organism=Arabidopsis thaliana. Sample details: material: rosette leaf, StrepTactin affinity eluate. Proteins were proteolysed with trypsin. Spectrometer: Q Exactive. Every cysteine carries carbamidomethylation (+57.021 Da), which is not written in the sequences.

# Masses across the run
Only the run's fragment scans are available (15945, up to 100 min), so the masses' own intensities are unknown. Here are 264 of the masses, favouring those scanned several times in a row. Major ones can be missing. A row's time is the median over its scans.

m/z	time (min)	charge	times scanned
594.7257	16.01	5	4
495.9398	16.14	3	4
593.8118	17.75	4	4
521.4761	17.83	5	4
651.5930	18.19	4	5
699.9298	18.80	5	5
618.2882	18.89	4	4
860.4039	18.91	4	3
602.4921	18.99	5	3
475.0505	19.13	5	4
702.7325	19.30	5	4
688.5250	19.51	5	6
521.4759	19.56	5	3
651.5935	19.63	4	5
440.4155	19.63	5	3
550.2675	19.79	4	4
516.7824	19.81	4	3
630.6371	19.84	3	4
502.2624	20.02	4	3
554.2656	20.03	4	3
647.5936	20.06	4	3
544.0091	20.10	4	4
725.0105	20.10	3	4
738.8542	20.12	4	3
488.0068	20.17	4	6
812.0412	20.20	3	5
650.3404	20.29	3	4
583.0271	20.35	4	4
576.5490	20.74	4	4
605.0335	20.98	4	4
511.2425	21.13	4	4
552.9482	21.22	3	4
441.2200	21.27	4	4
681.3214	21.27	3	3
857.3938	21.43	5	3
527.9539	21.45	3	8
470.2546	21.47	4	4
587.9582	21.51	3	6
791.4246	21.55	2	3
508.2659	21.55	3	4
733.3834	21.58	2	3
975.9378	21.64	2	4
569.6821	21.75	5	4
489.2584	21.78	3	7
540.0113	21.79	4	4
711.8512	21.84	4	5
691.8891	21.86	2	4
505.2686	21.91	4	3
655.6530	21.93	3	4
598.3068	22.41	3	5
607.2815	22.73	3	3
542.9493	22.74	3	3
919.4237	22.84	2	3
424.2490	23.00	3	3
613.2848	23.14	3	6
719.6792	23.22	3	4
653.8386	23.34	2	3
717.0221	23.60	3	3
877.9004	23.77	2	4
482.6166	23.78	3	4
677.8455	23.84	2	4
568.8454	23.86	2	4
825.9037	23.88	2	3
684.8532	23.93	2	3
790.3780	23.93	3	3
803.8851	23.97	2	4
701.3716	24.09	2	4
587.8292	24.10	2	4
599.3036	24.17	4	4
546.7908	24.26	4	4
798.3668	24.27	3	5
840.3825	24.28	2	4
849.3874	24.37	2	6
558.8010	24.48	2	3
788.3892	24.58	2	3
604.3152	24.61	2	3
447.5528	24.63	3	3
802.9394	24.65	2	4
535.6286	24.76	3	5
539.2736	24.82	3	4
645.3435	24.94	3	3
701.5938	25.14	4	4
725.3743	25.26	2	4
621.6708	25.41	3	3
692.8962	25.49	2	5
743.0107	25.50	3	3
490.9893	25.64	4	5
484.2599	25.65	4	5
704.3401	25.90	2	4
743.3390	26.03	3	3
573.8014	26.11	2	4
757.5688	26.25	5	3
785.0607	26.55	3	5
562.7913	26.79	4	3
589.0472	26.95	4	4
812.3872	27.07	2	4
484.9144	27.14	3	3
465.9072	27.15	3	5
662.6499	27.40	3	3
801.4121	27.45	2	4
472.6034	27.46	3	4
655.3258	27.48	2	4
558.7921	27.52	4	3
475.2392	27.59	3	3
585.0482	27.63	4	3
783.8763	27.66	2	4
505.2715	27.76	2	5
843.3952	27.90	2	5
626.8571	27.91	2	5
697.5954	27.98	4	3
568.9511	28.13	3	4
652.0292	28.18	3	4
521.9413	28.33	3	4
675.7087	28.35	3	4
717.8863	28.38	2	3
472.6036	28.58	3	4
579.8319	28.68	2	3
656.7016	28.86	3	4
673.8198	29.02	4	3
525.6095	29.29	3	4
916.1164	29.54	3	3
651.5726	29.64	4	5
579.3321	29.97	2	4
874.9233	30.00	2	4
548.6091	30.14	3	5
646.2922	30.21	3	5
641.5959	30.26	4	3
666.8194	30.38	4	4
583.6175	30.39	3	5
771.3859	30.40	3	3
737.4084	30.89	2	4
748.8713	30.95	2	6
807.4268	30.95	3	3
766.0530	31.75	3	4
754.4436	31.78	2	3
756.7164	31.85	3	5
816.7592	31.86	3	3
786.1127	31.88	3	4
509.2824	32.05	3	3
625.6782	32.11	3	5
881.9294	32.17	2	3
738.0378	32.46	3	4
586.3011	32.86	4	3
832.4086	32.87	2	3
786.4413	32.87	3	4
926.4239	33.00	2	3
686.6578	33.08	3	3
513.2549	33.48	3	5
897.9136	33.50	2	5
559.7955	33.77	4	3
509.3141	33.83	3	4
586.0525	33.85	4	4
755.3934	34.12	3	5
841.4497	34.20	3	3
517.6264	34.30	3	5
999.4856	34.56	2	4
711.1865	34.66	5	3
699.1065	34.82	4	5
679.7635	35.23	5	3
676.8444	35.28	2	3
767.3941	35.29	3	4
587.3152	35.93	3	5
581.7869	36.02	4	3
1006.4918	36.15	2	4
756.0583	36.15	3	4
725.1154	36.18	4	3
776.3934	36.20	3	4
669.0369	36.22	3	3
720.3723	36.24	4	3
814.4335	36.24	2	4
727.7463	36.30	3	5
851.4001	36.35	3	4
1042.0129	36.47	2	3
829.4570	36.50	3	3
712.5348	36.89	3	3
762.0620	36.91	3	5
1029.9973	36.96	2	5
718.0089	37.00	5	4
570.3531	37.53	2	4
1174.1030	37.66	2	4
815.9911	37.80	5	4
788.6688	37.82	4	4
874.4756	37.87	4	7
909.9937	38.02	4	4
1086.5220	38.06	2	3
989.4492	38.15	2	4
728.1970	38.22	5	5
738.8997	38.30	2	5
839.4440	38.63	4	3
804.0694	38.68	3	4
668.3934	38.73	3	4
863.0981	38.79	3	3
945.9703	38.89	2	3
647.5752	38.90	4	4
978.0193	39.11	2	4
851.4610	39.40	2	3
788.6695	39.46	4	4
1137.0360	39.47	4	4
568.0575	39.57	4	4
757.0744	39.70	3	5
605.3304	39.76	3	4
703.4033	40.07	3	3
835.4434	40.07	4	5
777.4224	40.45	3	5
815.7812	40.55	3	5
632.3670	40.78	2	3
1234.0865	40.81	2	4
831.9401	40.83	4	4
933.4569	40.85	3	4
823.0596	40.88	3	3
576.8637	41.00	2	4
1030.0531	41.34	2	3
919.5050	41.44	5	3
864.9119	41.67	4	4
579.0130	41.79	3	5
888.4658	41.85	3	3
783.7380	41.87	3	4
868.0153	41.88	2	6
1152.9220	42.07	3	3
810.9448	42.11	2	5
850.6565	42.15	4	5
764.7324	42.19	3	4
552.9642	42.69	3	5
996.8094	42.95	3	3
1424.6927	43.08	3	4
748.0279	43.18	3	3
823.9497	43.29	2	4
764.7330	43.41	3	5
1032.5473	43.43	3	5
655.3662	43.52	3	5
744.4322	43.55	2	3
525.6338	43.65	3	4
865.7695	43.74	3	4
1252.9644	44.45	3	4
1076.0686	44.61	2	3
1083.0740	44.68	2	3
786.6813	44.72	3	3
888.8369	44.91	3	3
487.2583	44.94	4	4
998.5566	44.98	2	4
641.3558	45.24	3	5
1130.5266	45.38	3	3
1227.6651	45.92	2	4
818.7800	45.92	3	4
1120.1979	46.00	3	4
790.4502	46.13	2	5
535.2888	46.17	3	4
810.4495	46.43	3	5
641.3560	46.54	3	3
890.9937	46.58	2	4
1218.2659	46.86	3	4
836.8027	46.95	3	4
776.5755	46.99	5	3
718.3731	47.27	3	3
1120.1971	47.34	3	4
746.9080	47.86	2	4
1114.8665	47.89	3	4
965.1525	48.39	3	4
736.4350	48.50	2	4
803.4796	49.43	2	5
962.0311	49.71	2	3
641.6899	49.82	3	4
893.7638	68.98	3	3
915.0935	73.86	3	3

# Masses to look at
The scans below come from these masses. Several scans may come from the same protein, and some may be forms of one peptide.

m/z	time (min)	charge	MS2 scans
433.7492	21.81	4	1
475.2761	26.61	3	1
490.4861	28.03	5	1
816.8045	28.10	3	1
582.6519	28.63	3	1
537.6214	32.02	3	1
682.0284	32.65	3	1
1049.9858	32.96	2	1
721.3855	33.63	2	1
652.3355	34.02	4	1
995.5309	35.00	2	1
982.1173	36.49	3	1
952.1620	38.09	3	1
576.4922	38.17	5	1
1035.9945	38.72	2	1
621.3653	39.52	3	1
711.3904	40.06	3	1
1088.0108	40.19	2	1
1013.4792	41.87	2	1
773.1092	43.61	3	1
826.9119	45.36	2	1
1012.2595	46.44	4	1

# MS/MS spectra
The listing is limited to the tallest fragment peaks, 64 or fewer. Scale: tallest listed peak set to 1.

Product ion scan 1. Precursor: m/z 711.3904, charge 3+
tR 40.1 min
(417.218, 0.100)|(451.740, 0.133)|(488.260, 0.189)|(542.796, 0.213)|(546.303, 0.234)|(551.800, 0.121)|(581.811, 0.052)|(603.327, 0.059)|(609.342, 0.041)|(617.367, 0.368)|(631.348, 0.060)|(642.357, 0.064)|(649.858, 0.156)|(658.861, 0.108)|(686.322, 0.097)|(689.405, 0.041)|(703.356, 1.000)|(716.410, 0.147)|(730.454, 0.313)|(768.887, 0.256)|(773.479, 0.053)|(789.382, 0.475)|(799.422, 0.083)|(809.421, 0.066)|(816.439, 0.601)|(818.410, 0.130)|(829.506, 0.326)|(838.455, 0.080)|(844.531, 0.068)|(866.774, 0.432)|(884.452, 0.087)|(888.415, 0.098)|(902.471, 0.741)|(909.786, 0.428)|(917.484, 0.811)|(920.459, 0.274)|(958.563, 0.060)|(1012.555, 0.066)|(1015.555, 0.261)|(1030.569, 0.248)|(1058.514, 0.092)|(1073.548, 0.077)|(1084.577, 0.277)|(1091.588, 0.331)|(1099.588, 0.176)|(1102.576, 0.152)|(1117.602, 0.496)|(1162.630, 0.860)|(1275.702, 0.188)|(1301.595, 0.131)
Sequence: M[+15.9949]LKDVGELLSLTLSQAQNR (99%)
From: Protein EXECUTER 1, chloroplastic (EX1, Q93YW0)
Ion assignments: y3 = 417.218; y4 = 488.260; y6 = 703.356; y7 = 816.439; y8 = 917.484; y9 = 1030.569; y10 = 1117.602; b5 = 603.327; b7 = 789.382; b8 = 902.471; b8^2 = 451.740; b9 = 1015.555; b10 = 1102.576; b10^2 = 551.800; b12^2 = 658.861; y6-NH3 = 686.322; y7-NH3 = 799.422; y9-H2O = 1012.555; y10-H2O = 1099.588; b8-H2O = 884.452; b10-H2O = 1084.577; b10-H2O^2 = 542.796; b12-H2O^2 = 649.858

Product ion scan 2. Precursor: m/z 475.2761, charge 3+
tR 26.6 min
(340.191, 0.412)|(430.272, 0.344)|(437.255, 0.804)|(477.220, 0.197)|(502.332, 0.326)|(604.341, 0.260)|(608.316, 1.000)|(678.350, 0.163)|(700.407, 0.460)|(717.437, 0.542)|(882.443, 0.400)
Sequence: KIIFTNVGNPHAL (90%)
From: Glutamate--glyoxylate aminotransferase 1 (GGAT1, Q9LR30) (or a close relative)
Ion assignments: y4 = 437.255; y6 = 608.316; b4 = 502.332; b6 = 717.437; b6-NH3 = 700.407

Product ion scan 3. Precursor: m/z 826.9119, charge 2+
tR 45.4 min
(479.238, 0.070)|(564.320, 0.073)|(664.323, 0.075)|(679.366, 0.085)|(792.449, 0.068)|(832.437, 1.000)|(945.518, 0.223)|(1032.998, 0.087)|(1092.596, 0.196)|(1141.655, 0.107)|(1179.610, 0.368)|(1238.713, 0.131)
Sequence: NDPFSFLPQGFLDR (90%)
From: UDP-glycosyltransferase 72B3 (UGT72B3, Q9LNI1)
Ion assignments: y7 = 832.437; y8 = 945.518; y9 = 1092.596; y10 = 1179.610

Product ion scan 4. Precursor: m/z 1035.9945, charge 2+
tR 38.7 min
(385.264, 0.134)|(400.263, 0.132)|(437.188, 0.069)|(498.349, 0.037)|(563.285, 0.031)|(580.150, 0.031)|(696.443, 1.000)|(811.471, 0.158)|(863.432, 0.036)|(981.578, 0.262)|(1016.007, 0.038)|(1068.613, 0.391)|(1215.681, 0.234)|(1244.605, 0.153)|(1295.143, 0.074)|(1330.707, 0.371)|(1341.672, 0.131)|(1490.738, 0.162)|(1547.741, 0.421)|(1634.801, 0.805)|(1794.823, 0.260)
Sequence: YLCSGCDFSGLDPTLIPR (99%)
From: Peptidase A1 domain-containing protein (AXX17_At3g46910, A0A178VK55)
Ion assignments: y6 = 696.443; y7 = 811.471; y9 = 981.578; y10 = 1068.613; y11 = 1215.681; y12 = 1330.707; y13 = 1490.738; y15 = 1634.801; y16 = 1794.823; b3 = 437.188

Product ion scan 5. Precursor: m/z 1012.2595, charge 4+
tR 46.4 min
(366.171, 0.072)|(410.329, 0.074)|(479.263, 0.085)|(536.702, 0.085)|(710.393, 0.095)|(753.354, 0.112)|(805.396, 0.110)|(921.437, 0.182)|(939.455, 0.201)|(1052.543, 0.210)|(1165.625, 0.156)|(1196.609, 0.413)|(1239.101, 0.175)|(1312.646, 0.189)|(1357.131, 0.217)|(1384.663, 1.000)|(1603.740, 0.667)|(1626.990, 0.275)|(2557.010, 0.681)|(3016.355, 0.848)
Sequence: TVNPSGGTGPAIILGSFQQQNYLVEYDLENDRFGFAK (60%)
From: Peptidase A1 domain-containing protein (AXX17_At3g46910, A0A178VK55), if the peptide is right
Ion assignments: y10 = 1196.609; y13 = 1603.740; y20^2 = 1239.101; y21^2 = 1312.646; y23^2 = 1384.663; b11 = 939.455; b12 = 1052.543; b13 = 1165.625; b9-H2O = 753.354; b11-H2O = 921.437

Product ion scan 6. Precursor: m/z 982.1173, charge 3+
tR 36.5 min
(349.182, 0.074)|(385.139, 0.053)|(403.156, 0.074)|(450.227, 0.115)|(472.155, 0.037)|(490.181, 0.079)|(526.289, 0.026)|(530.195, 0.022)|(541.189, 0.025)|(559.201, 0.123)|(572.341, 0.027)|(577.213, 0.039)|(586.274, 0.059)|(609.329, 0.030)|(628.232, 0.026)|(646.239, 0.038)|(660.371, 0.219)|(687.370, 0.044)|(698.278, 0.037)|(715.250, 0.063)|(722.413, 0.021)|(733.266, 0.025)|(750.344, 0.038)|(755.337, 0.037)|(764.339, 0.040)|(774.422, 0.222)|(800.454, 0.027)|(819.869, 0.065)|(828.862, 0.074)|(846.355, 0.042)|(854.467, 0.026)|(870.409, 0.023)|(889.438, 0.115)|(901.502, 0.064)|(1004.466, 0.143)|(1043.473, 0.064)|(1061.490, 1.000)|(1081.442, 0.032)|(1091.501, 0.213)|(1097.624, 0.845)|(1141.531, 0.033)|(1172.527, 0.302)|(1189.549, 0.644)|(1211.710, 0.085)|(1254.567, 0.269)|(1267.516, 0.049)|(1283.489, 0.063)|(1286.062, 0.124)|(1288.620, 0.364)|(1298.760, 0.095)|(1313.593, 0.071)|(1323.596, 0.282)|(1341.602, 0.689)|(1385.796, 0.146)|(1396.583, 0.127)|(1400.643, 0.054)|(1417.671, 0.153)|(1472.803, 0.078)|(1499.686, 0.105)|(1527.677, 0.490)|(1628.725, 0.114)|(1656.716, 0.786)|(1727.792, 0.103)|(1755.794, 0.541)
Sequence: LFLSEDRDDYSWEVQGDDNPITSSR (99%)
From: ENTH domain-containing protein (AXX17_At3g53770, A0A178VE01)
Ion assignments: y3 = 349.182; y4 = 450.227; y6 = 660.371; y7 = 774.422; y8 = 889.438; y9 = 1004.466; y10 = 1061.490; y11 = 1189.549; y12 = 1288.620; y13 = 1417.671; y22^2 = 1286.062; b9 = 1091.501; b10 = 1254.567; b11 = 1341.602; b12 = 1527.677; b12^2 = 764.339; b13 = 1656.716; b13^2 = 828.862; b14 = 1755.794; y10-H2O = 1043.473; y11-NH3 = 1172.527; y11-H2O^2 = 586.274; y13-NH3 = 1400.643; b11-H2O = 1323.596; b12-H2O^2 = 755.337; b13-H2O^2 = 819.869; a12 = 1499.686; a13 = 1628.725; a14 = 1727.792

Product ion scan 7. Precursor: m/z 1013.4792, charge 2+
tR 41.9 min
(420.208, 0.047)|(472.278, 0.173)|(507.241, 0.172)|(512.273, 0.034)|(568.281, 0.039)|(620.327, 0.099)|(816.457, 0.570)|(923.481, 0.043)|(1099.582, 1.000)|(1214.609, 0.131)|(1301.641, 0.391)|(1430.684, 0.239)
Sequence: GYIDFESDPWPVISDSAK (90%)
From: Calcium-dependent protein kinase 5 (CPK5, Q38871)
Ion assignments: y4 = 420.208; y5 = 507.241; y6 = 620.327; y10 = 1099.582; y11 = 1214.609; y12 = 1301.641; y13 = 1430.684; int(PVISD) = 512.273

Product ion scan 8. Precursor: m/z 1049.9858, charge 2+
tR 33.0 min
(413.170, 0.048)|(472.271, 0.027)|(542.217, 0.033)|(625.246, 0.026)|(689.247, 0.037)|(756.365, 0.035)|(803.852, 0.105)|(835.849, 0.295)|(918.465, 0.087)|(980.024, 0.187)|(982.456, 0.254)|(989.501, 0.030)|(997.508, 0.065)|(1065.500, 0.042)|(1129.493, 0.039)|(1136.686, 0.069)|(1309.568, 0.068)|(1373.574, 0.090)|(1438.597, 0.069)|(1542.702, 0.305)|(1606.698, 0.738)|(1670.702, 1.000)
Sequence: TTILPAEDEM[+15.9949]PEIM[+15.9949]DSFK (90%)
From: Glutamate--glyoxylate aminotransferase 1 (GGAT1, Q9LR30)
Ion assignments: y6 = 756.365; y8 = 982.456; y9 = 1129.493; y11 = 1373.574; y14 = 1670.702; y14^2 = 835.849; y8-CH4SO = 918.465; y9-CH4SO = 1065.500; y11-CH4SO = 1309.568; y14-CH4SO = 1606.698; y14-CH4SO^2 = 803.852; int(PAED) = 413.170; int(PAEDEM[+15.9949]) = 689.247

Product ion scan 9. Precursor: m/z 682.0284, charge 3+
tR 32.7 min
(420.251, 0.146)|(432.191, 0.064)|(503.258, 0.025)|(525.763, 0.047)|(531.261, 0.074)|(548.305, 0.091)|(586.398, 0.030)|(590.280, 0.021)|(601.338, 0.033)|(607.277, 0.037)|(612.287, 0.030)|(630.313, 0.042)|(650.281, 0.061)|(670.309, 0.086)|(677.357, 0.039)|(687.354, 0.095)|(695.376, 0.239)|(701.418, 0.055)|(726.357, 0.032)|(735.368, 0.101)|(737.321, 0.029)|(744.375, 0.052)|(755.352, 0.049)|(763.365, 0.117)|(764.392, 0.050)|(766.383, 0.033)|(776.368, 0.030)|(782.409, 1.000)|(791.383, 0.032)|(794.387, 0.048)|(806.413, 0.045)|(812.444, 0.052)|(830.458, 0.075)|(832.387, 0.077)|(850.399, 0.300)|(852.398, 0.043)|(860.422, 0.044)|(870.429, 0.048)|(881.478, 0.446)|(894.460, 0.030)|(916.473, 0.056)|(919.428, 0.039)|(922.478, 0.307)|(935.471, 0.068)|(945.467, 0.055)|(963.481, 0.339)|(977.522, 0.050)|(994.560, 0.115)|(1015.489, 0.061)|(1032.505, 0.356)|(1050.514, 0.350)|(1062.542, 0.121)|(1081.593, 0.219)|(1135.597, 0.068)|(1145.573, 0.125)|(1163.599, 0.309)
Sequence: SLGYGEKDISLVSFQSVSK (99%)
From: Alanine aminotransferase 2, mitochondrial (ALAAT2, Q9LDV4)
Ion assignments: y4 = 420.251; y5 = 548.305; y6 = 695.376; y7 = 782.409; y8 = 881.478; y9 = 994.560; y10 = 1081.593; y15^2 = 812.444; y17^2 = 922.478; b6 = 607.277; b7 = 735.368; b8 = 850.399; b9 = 963.481; b10 = 1050.514; b10^2 = 525.763; b11 = 1163.599; y6-H2O = 677.357; y7-H2O = 764.392; y9-NH3 = 977.522; b8-H2O = 832.387; b9-H2O = 945.467; b10-H2O = 1032.505

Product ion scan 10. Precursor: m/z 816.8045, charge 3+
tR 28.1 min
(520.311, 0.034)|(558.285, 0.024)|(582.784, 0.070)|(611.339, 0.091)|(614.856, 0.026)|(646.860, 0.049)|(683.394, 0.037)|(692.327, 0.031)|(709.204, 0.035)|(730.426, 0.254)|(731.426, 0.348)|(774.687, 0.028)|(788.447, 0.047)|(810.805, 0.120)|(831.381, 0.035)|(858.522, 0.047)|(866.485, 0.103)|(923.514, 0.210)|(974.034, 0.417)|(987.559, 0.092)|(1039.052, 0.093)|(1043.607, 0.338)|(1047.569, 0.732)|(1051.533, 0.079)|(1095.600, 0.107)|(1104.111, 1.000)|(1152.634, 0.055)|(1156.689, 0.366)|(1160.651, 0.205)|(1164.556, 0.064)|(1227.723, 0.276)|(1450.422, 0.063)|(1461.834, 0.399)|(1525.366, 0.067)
Sequence: KIIFTNVGNPHALGQKPLTFPR (99%)
From: Glutamate--glyoxylate aminotransferase 1 (GGAT1, Q9LR30) (or a close relative)
Ion assignments: y6 = 730.426; y7 = 858.522; y9 = 1043.607; y10 = 1156.689; y11 = 1227.723; y13 = 1461.834; y13^2 = 731.426; y14^2 = 788.447; y16^2 = 866.485; y17^2 = 923.514; y18^2 = 974.034; y19^2 = 1047.569; y20^2 = 1104.111; y21^2 = 1160.651; b9 = 987.559; b11^2 = 611.339; b12^2 = 646.860; y19-NH3^2 = 1039.052; y20-NH3^2 = 1095.600; precursor-H2O^3 = 810.805

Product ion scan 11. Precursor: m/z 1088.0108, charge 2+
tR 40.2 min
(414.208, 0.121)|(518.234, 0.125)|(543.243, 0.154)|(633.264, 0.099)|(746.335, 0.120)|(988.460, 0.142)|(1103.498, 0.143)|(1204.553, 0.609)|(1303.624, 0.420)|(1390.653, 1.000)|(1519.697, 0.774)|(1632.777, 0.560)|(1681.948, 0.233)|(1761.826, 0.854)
Sequence: NADIELESVTDEIIDNN[+0.9840]GGR (80%) / NADIELESVTDEIIDN[+0.9840]NGGR (15%)
From: Protein EXECUTER 1, chloroplastic (EX1, Q93YW0)
Ion assignments for the leading candidate: y5 = 518.234; y6 = 633.264; y10 = 1103.498; y11 = 1204.553; y12 = 1303.624; y13 = 1390.653; y14 = 1519.697; y15 = 1632.777; y16 = 1761.826; b5 = 543.243

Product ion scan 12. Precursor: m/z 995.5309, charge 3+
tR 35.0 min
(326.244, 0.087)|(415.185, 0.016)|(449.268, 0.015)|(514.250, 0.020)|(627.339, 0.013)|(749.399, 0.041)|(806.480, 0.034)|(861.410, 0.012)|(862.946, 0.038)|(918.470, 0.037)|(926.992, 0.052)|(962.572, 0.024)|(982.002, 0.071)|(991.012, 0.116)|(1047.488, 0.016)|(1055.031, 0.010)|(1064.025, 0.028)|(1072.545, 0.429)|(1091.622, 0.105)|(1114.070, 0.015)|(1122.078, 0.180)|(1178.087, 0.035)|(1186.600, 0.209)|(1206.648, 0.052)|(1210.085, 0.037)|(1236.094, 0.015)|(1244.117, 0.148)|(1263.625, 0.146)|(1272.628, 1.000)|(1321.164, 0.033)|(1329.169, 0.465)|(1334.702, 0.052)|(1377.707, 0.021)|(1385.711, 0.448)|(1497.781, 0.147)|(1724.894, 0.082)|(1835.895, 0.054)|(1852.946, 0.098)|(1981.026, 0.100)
Sequence: LVLLGDEVYQQNIYQDERPFISSKK isolated at M+2 (99%)
From: Glutamate--glyoxylate aminotransferase 1 (GGAT1, Q9LR30) (or a close relative)
Ion assignments: y4 = 449.268; y7 = 806.480; y8 = 962.572; y9 = 1091.622; y10 = 1206.648; y11 = 1334.702; y12 = 1497.781; y12^2 = 749.399; y14 = 1724.894; y14^2 = 862.946; y15 = 1852.946; y15^2 = 926.992; y16 = 1981.026; y16^2 = 991.012; y17^2 = 1072.545; y18^2 = 1122.078; y19^2 = 1186.600; y20^2 = 1244.117; y21^2 = 1272.628; y22^2 = 1329.169; y23^2 = 1385.711; b3 = 326.244; y15-NH3^2 = 918.470; y16-H2O^2 = 982.002; y17-NH3^2 = 1064.025; y19-NH3^2 = 1178.087; y21-H2O^2 = 1263.625; int(LGDE) = 415.185

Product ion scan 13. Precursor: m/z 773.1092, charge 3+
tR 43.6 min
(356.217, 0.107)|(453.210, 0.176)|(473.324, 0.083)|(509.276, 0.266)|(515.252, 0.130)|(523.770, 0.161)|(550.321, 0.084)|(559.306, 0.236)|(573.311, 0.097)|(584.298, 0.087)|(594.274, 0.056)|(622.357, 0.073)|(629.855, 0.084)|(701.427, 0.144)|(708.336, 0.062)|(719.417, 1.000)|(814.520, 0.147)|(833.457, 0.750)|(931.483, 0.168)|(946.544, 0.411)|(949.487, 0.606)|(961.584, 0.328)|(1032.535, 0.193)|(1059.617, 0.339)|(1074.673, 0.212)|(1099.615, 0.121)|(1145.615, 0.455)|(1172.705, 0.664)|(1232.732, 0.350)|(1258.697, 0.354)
Sequence: LLEMGYKNPVLLLNPLGGFTK (99%)
From: ATP sulfurylase 4, chloroplastic (APS4, Q9S7D8)
Ion assignments: y5 = 509.276; y6 = 622.357; y7 = 719.417; y8 = 833.457; y9 = 946.544; y10 = 1059.617; y11 = 1172.705; b3 = 356.217; b8 = 949.487; b9^2 = 523.770; b10 = 1145.615; b10^2 = 573.311; b11 = 1258.697; b11^2 = 629.855; b8-H2O = 931.483; b9-NH3^2 = 515.252

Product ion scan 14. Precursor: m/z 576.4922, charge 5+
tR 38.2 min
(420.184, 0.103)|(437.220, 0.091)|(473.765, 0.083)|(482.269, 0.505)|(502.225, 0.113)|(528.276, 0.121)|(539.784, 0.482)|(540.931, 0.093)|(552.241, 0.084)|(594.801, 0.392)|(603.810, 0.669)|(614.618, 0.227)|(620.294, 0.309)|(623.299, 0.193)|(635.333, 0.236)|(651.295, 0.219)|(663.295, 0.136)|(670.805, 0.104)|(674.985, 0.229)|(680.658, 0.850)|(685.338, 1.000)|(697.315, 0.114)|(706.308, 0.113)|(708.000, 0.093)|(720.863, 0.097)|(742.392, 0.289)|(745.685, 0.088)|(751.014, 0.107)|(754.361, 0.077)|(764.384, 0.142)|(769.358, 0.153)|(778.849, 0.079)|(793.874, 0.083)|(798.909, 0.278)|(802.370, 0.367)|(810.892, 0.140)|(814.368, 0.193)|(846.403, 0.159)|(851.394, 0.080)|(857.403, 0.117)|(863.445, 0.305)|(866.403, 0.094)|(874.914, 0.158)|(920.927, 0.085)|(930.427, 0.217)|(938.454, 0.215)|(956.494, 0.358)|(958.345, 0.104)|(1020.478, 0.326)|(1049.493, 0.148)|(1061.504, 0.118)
Sequence: LVLLGDEVYQQNIYQDERPFISSK with an aluminium ion in place of three protons (+23.958 Da); the site is not settled (40%)
From: Glutamate--glyoxylate aminotransferase 1 (GGAT1, Q9LR30) (or a close relative), if the peptide is right
Ion assignments: y8^2 = 482.269; y9^2 = 539.784; y10^2 = 603.810; y11^2 = 685.338; y13^2 = 798.909; b6 = 635.333; b7 = 764.384; b8 = 863.445; y10-H2O^2 = 594.801

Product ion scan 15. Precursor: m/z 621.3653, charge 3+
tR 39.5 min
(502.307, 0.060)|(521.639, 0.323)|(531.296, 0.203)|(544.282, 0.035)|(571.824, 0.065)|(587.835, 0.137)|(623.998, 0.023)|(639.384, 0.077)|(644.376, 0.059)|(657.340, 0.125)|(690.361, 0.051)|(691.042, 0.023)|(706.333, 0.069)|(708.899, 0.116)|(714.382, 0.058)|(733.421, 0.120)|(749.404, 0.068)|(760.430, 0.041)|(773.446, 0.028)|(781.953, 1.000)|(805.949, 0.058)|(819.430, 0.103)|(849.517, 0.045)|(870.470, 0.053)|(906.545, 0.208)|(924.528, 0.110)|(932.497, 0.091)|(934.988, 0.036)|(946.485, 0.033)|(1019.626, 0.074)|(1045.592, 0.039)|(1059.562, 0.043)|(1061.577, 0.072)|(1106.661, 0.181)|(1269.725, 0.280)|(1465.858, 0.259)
Sequence: SIVPPVYSIGPLHLLEK (99%)
From: UDP-glycosyltransferase 85A2 (UGT85A2, Q9ZWJ3)
Ion assignments: y5 = 639.384; y7 = 849.517; y8 = 906.545; y9 = 1019.626; y10 = 1106.661; y11 = 1269.725; y13 = 1465.858; y13^2 = 733.421; y14^2 = 781.953; y14^3 = 521.639; y14-NH3^2 = 773.446; int(PPVYS) = 544.282

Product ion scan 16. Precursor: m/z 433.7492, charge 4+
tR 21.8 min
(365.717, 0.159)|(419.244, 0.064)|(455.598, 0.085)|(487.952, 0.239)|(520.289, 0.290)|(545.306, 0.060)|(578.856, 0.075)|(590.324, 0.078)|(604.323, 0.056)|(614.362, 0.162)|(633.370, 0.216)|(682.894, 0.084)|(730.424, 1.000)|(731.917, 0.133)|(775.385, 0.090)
Sequence: VGNPHALGQKPLTFPR (99%)
From: Glutamate--glyoxylate aminotransferase 1 (GGAT1, Q9LR30) (or a close relative)
Ion assignments: y3 = 419.244; y4 = 520.289; y5 = 633.370; y6 = 730.424; y6^2 = 365.717; y10^2 = 578.856; y11^2 = 614.362; y12^2 = 682.894; y12^3 = 455.598; y13^3 = 487.952; int(PHALGQ) = 604.323

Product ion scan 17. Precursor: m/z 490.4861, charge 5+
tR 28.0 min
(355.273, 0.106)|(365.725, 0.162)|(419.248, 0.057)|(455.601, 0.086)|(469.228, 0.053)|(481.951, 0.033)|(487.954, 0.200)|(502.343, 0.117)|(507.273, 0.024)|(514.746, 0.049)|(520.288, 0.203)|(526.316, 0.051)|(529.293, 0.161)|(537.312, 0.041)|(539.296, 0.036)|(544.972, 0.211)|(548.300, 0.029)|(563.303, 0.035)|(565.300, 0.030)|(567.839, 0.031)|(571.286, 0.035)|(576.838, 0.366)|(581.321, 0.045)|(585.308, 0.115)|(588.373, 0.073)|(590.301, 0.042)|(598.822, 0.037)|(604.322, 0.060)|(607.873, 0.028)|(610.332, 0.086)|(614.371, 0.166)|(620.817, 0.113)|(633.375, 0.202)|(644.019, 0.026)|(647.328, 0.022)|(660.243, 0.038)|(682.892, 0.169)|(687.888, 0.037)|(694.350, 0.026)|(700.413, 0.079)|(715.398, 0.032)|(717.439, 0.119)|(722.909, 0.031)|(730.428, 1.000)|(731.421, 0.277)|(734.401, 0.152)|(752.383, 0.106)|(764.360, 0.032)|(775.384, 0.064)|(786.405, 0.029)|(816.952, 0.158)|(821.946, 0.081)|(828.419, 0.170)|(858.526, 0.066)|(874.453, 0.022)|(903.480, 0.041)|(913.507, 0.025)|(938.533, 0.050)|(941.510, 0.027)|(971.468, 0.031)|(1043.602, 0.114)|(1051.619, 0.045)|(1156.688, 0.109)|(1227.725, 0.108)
The same neutral mass as scan 10, at another charge and at about the same time. The peaks in common include that scan's y6, y7, y9, y10, y11 and y13^2.
Sequence: KIIFTNVGNPHALGQKPLTFPR (99%)
From: Glutamate--glyoxylate aminotransferase 1 (GGAT1, Q9LR30) (or a close relative)
Ion assignments: y3 = 419.248; y4 = 520.288; y5 = 633.375; y6 = 730.428; y7 = 858.526; y9 = 1043.602; y10 = 1156.688; y11 = 1227.725; y11^2 = 614.371; y12^2 = 682.892; y12^3 = 455.601; y13^2 = 731.421; y13^3 = 487.954; y15^2 = 816.952; y15^3 = 544.972; b3 = 355.273; b4 = 502.343; b6 = 717.439; b6-NH3 = 700.413; b14-H2O^2 = 722.909; int(PHALGQ) = 604.322

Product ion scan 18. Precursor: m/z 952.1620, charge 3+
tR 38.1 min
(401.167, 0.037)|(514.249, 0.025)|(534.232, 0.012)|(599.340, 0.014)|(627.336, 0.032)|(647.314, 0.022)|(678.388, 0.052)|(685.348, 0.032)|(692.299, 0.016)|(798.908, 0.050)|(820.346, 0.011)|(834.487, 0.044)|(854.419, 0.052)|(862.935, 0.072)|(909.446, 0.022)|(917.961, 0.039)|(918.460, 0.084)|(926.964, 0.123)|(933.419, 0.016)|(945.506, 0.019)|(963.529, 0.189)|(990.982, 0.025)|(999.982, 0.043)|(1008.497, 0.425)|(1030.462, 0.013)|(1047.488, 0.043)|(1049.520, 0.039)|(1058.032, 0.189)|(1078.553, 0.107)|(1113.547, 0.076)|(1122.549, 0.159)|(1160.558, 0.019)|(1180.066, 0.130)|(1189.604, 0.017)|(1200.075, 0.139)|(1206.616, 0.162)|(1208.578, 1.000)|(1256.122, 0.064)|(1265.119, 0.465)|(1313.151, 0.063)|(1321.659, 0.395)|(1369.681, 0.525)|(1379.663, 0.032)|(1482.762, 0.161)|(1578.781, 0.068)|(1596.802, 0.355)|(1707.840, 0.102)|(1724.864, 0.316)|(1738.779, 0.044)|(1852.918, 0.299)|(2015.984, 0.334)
Sequence: LVLLGDEVYQQNIYQDERPFISSK (99%)
From: Glutamate--glyoxylate aminotransferase 1 (GGAT1, Q9LR30) (or a close relative)
Ion assignments: y6 = 678.388; y7 = 834.487; y8 = 963.529; y9 = 1078.553; y10 = 1206.616; y11 = 1369.681; y11^2 = 685.348; y12 = 1482.762; y13 = 1596.802; y13^2 = 798.908; y14 = 1724.864; y14^2 = 862.935; y15 = 1852.918; y15^2 = 926.964; y16 = 2015.984; y16^2 = 1008.497; y17^2 = 1058.032; y18^2 = 1122.549; y19^2 = 1180.066; y20^2 = 1208.578; y21^2 = 1265.119; y22^2 = 1321.659; y13-H2O = 1578.781; y14-NH3 = 1707.840; y14-NH3^2 = 854.419; y15-H2O^2 = 917.961; y15-NH3^2 = 918.460; y16-NH3^2 = 999.982; y17-NH3^2 = 1049.520; y18-H2O^2 = 1113.547; y21-H2O^2 = 1256.122; y22-NH3^2 = 1313.151; int(GDEV) = 401.167; int(YQQN) = 534.232

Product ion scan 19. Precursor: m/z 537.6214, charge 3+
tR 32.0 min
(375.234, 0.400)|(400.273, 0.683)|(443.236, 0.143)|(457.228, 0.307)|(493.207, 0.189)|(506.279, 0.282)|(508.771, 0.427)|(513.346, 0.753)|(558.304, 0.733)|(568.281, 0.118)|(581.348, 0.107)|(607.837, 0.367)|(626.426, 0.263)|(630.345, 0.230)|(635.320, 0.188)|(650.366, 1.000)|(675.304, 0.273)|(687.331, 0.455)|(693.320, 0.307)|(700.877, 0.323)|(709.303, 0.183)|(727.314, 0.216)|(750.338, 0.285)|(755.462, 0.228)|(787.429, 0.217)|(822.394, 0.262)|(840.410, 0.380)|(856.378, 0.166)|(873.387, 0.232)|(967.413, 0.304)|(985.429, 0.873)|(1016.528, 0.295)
Sequence: SDNTKFYEILGVPK (90%)
From: Chaperone protein dnaJ 3 (ATJ3, Q94AW8) (or a close relative)
Ion assignments: y5 = 513.346; y6 = 626.426; y7 = 755.462; b6 = 693.320; b7 = 856.378; b8 = 985.429; b8^2 = 493.207; b6-H2O = 675.304; b8-H2O = 967.413

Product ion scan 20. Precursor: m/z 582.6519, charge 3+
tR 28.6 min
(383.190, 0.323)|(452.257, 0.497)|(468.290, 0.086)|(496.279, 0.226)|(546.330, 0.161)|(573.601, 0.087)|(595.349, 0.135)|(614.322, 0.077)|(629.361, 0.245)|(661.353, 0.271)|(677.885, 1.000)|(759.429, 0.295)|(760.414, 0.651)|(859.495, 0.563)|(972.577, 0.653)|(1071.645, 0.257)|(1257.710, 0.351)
Sequence: EVYPGEVLVVDKDGVK (99%)
From: Amidophosphoribosyltransferase 2, chloroplastic (ASE2, Q9STG9) (or a close relative)
Ion assignments: y5 = 546.330; y6 = 661.353; y7 = 760.414; y8 = 859.495; y9 = 972.577; y10 = 1071.645; y12 = 1257.710; y12^2 = 629.361; y13^2 = 677.885; y13^3 = 452.257; int(PGEVL) = 496.279; int(PGEVLV) = 595.349

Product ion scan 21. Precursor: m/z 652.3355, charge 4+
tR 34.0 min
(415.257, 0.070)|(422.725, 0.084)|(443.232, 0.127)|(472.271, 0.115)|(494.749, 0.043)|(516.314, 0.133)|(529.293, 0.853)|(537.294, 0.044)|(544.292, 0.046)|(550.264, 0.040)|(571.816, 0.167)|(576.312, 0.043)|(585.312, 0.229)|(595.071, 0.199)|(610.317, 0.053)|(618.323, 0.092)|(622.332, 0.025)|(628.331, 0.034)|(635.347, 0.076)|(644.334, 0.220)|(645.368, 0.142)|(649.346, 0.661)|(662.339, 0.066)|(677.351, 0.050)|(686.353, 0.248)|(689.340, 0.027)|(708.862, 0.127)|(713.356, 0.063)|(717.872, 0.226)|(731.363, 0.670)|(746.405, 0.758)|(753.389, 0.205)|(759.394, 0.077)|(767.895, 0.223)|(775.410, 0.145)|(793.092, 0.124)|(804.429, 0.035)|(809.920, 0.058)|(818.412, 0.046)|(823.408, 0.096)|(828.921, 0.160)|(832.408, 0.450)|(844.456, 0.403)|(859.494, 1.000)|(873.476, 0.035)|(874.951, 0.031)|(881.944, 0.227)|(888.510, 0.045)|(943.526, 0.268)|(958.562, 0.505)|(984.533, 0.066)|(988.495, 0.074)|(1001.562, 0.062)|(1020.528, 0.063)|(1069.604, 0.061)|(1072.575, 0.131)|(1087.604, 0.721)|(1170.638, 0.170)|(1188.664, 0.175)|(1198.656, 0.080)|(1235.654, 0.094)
Sequence: GGDPEKFKELAQAYEVLSDPEKR (90%)
From: Chaperone protein dnaJ 3 (ATJ3, Q94AW8) (or a close relative)
Ion assignments: y5 = 644.334; y6 = 731.363; y7 = 844.456; y7^2 = 422.725; y8 = 943.526; y8^2 = 472.271; y9 = 1072.575; y10 = 1235.654; y10^2 = 618.323; y12^2 = 717.872; y13^2 = 753.389; y14^2 = 809.920; y20^3 = 793.092; y20^4 = 595.071; b9 = 988.495; b9^2 = 494.749; b13^2 = 686.353; b14^2 = 767.895; b15^2 = 832.408; b16^2 = 881.944; y6-H2O = 713.356; y12-H2O^2 = 708.862; b13-H2O^2 = 677.351; b15-H2O^2 = 823.408

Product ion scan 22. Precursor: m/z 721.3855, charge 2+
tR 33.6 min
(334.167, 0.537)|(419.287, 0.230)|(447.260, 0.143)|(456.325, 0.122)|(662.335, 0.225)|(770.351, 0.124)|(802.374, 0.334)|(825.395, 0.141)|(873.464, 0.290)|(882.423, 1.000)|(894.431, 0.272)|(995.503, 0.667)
Sequence: LGYLIGYGTDIEK (90%)
From: Trafficking protein particle complex II-specific subunit 130 homolog (TRS130, F4K0C4)
Ion assignments: y6 = 662.335; y7 = 825.395; y8 = 882.423; y9 = 995.503; b4 = 447.260

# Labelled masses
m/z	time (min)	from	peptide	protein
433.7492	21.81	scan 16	VGNPHALGQKPLTFPR	GGAT1 (or a close relative)
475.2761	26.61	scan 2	KIIFTNVGNPHAL	GGAT1 (or a close relative)
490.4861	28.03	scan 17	KIIFTNVGNPHALGQKPLTFPR	GGAT1 (or a close relative)
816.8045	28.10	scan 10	KIIFTNVGNPHALGQKPLTFPR	GGAT1 (or a close relative)
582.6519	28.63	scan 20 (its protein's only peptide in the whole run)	EVYPGEVLVVDKDGVK	ASE2 (or a close relative) (rests on one peptide)
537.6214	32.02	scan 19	SDNTKFYEILGVPK	ATJ3 (or a close relative)
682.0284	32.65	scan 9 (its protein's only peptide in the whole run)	SLGYGEKDISLVSFQSVSK	ALAAT2 (rests on one peptide)
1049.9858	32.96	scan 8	TTILPAEDEM[+15.9949]PEIM[+15.9949]DSFK	GGAT1
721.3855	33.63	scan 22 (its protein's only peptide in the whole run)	LGYLIGYGTDIEK	TRS130 (rests on one peptide)
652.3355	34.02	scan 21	GGDPEKFKELAQAYEVLSDPEKR	ATJ3 (or a close relative)
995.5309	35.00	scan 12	LVLLGDEVYQQNIYQDERPFISSKK isolated at M+2	GGAT1 (or a close relative)
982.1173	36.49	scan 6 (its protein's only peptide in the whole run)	LFLSEDRDDYSWEVQGDDNPITSSR	ENTH domain-containing protein (A0A178VE01) (rests on one peptide)
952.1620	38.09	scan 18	LVLLGDEVYQQNIYQDERPFISSK	GGAT1 (or a close relative)
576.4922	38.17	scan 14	LVLLGDEVYQQNIYQDERPFISSK plus an aluminium ion in place of three protons (+23.958 Da), site not determined (only a guess)	GGAT1 (or a close relative), if the peptide is right
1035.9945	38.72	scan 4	YLCSGCDFSGLDPTLIPR	Peptidase A1 domain-containing protein (A0A178VK55)
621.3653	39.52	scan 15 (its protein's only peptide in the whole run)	SIVPPVYSIGPLHLLEK	UGT85A2 (rests on one peptide)
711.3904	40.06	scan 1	M[+15.9949]LKDVGELLSLTLSQAQNR	EX1
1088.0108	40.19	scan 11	NADIELESVTDEIIDNN[+0.9840]GGR (site uncertain)	EX1
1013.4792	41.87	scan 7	GYIDFESDPWPVISDSAK	CPK5
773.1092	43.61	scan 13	LLEMGYKNPVLLLNPLGGFTK	APS4
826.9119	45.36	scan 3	NDPFSFLPQGFLDR	UGT72B3
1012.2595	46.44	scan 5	TVNPSGGTGPAIILGSFQQQNYLVEYDLENDRFGFAK (uncertain)	Peptidase A1 domain-containing protein (A0A178VK55), if the peptide is right

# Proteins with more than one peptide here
- Scans 1 and 11: 2 peptides of Protein EXECUTER 1, chloroplastic (EX1, Q93YW0). These scans cover residues 388-407 and 501-519 of its 684 residues.
- Scans 2, 8, 10, 12, 16, 17 and 18: 6 peptides of Glutamate--glyoxylate aminotransferase 1 (GGAT1, Q9LR30). These scans cover residues 39-60, 244-268 and 445-462 of its 481 residues. 5 of the peptides could also come from a close relative. Scan 14 may belong here too.
- Scans 19 and 21: 2 peptides of Chaperone protein dnaJ 3 (ATJ3, Q94AW8). These scans cover residues 10-23 and 46-68 of its 420 residues. Each could also come from a close relative.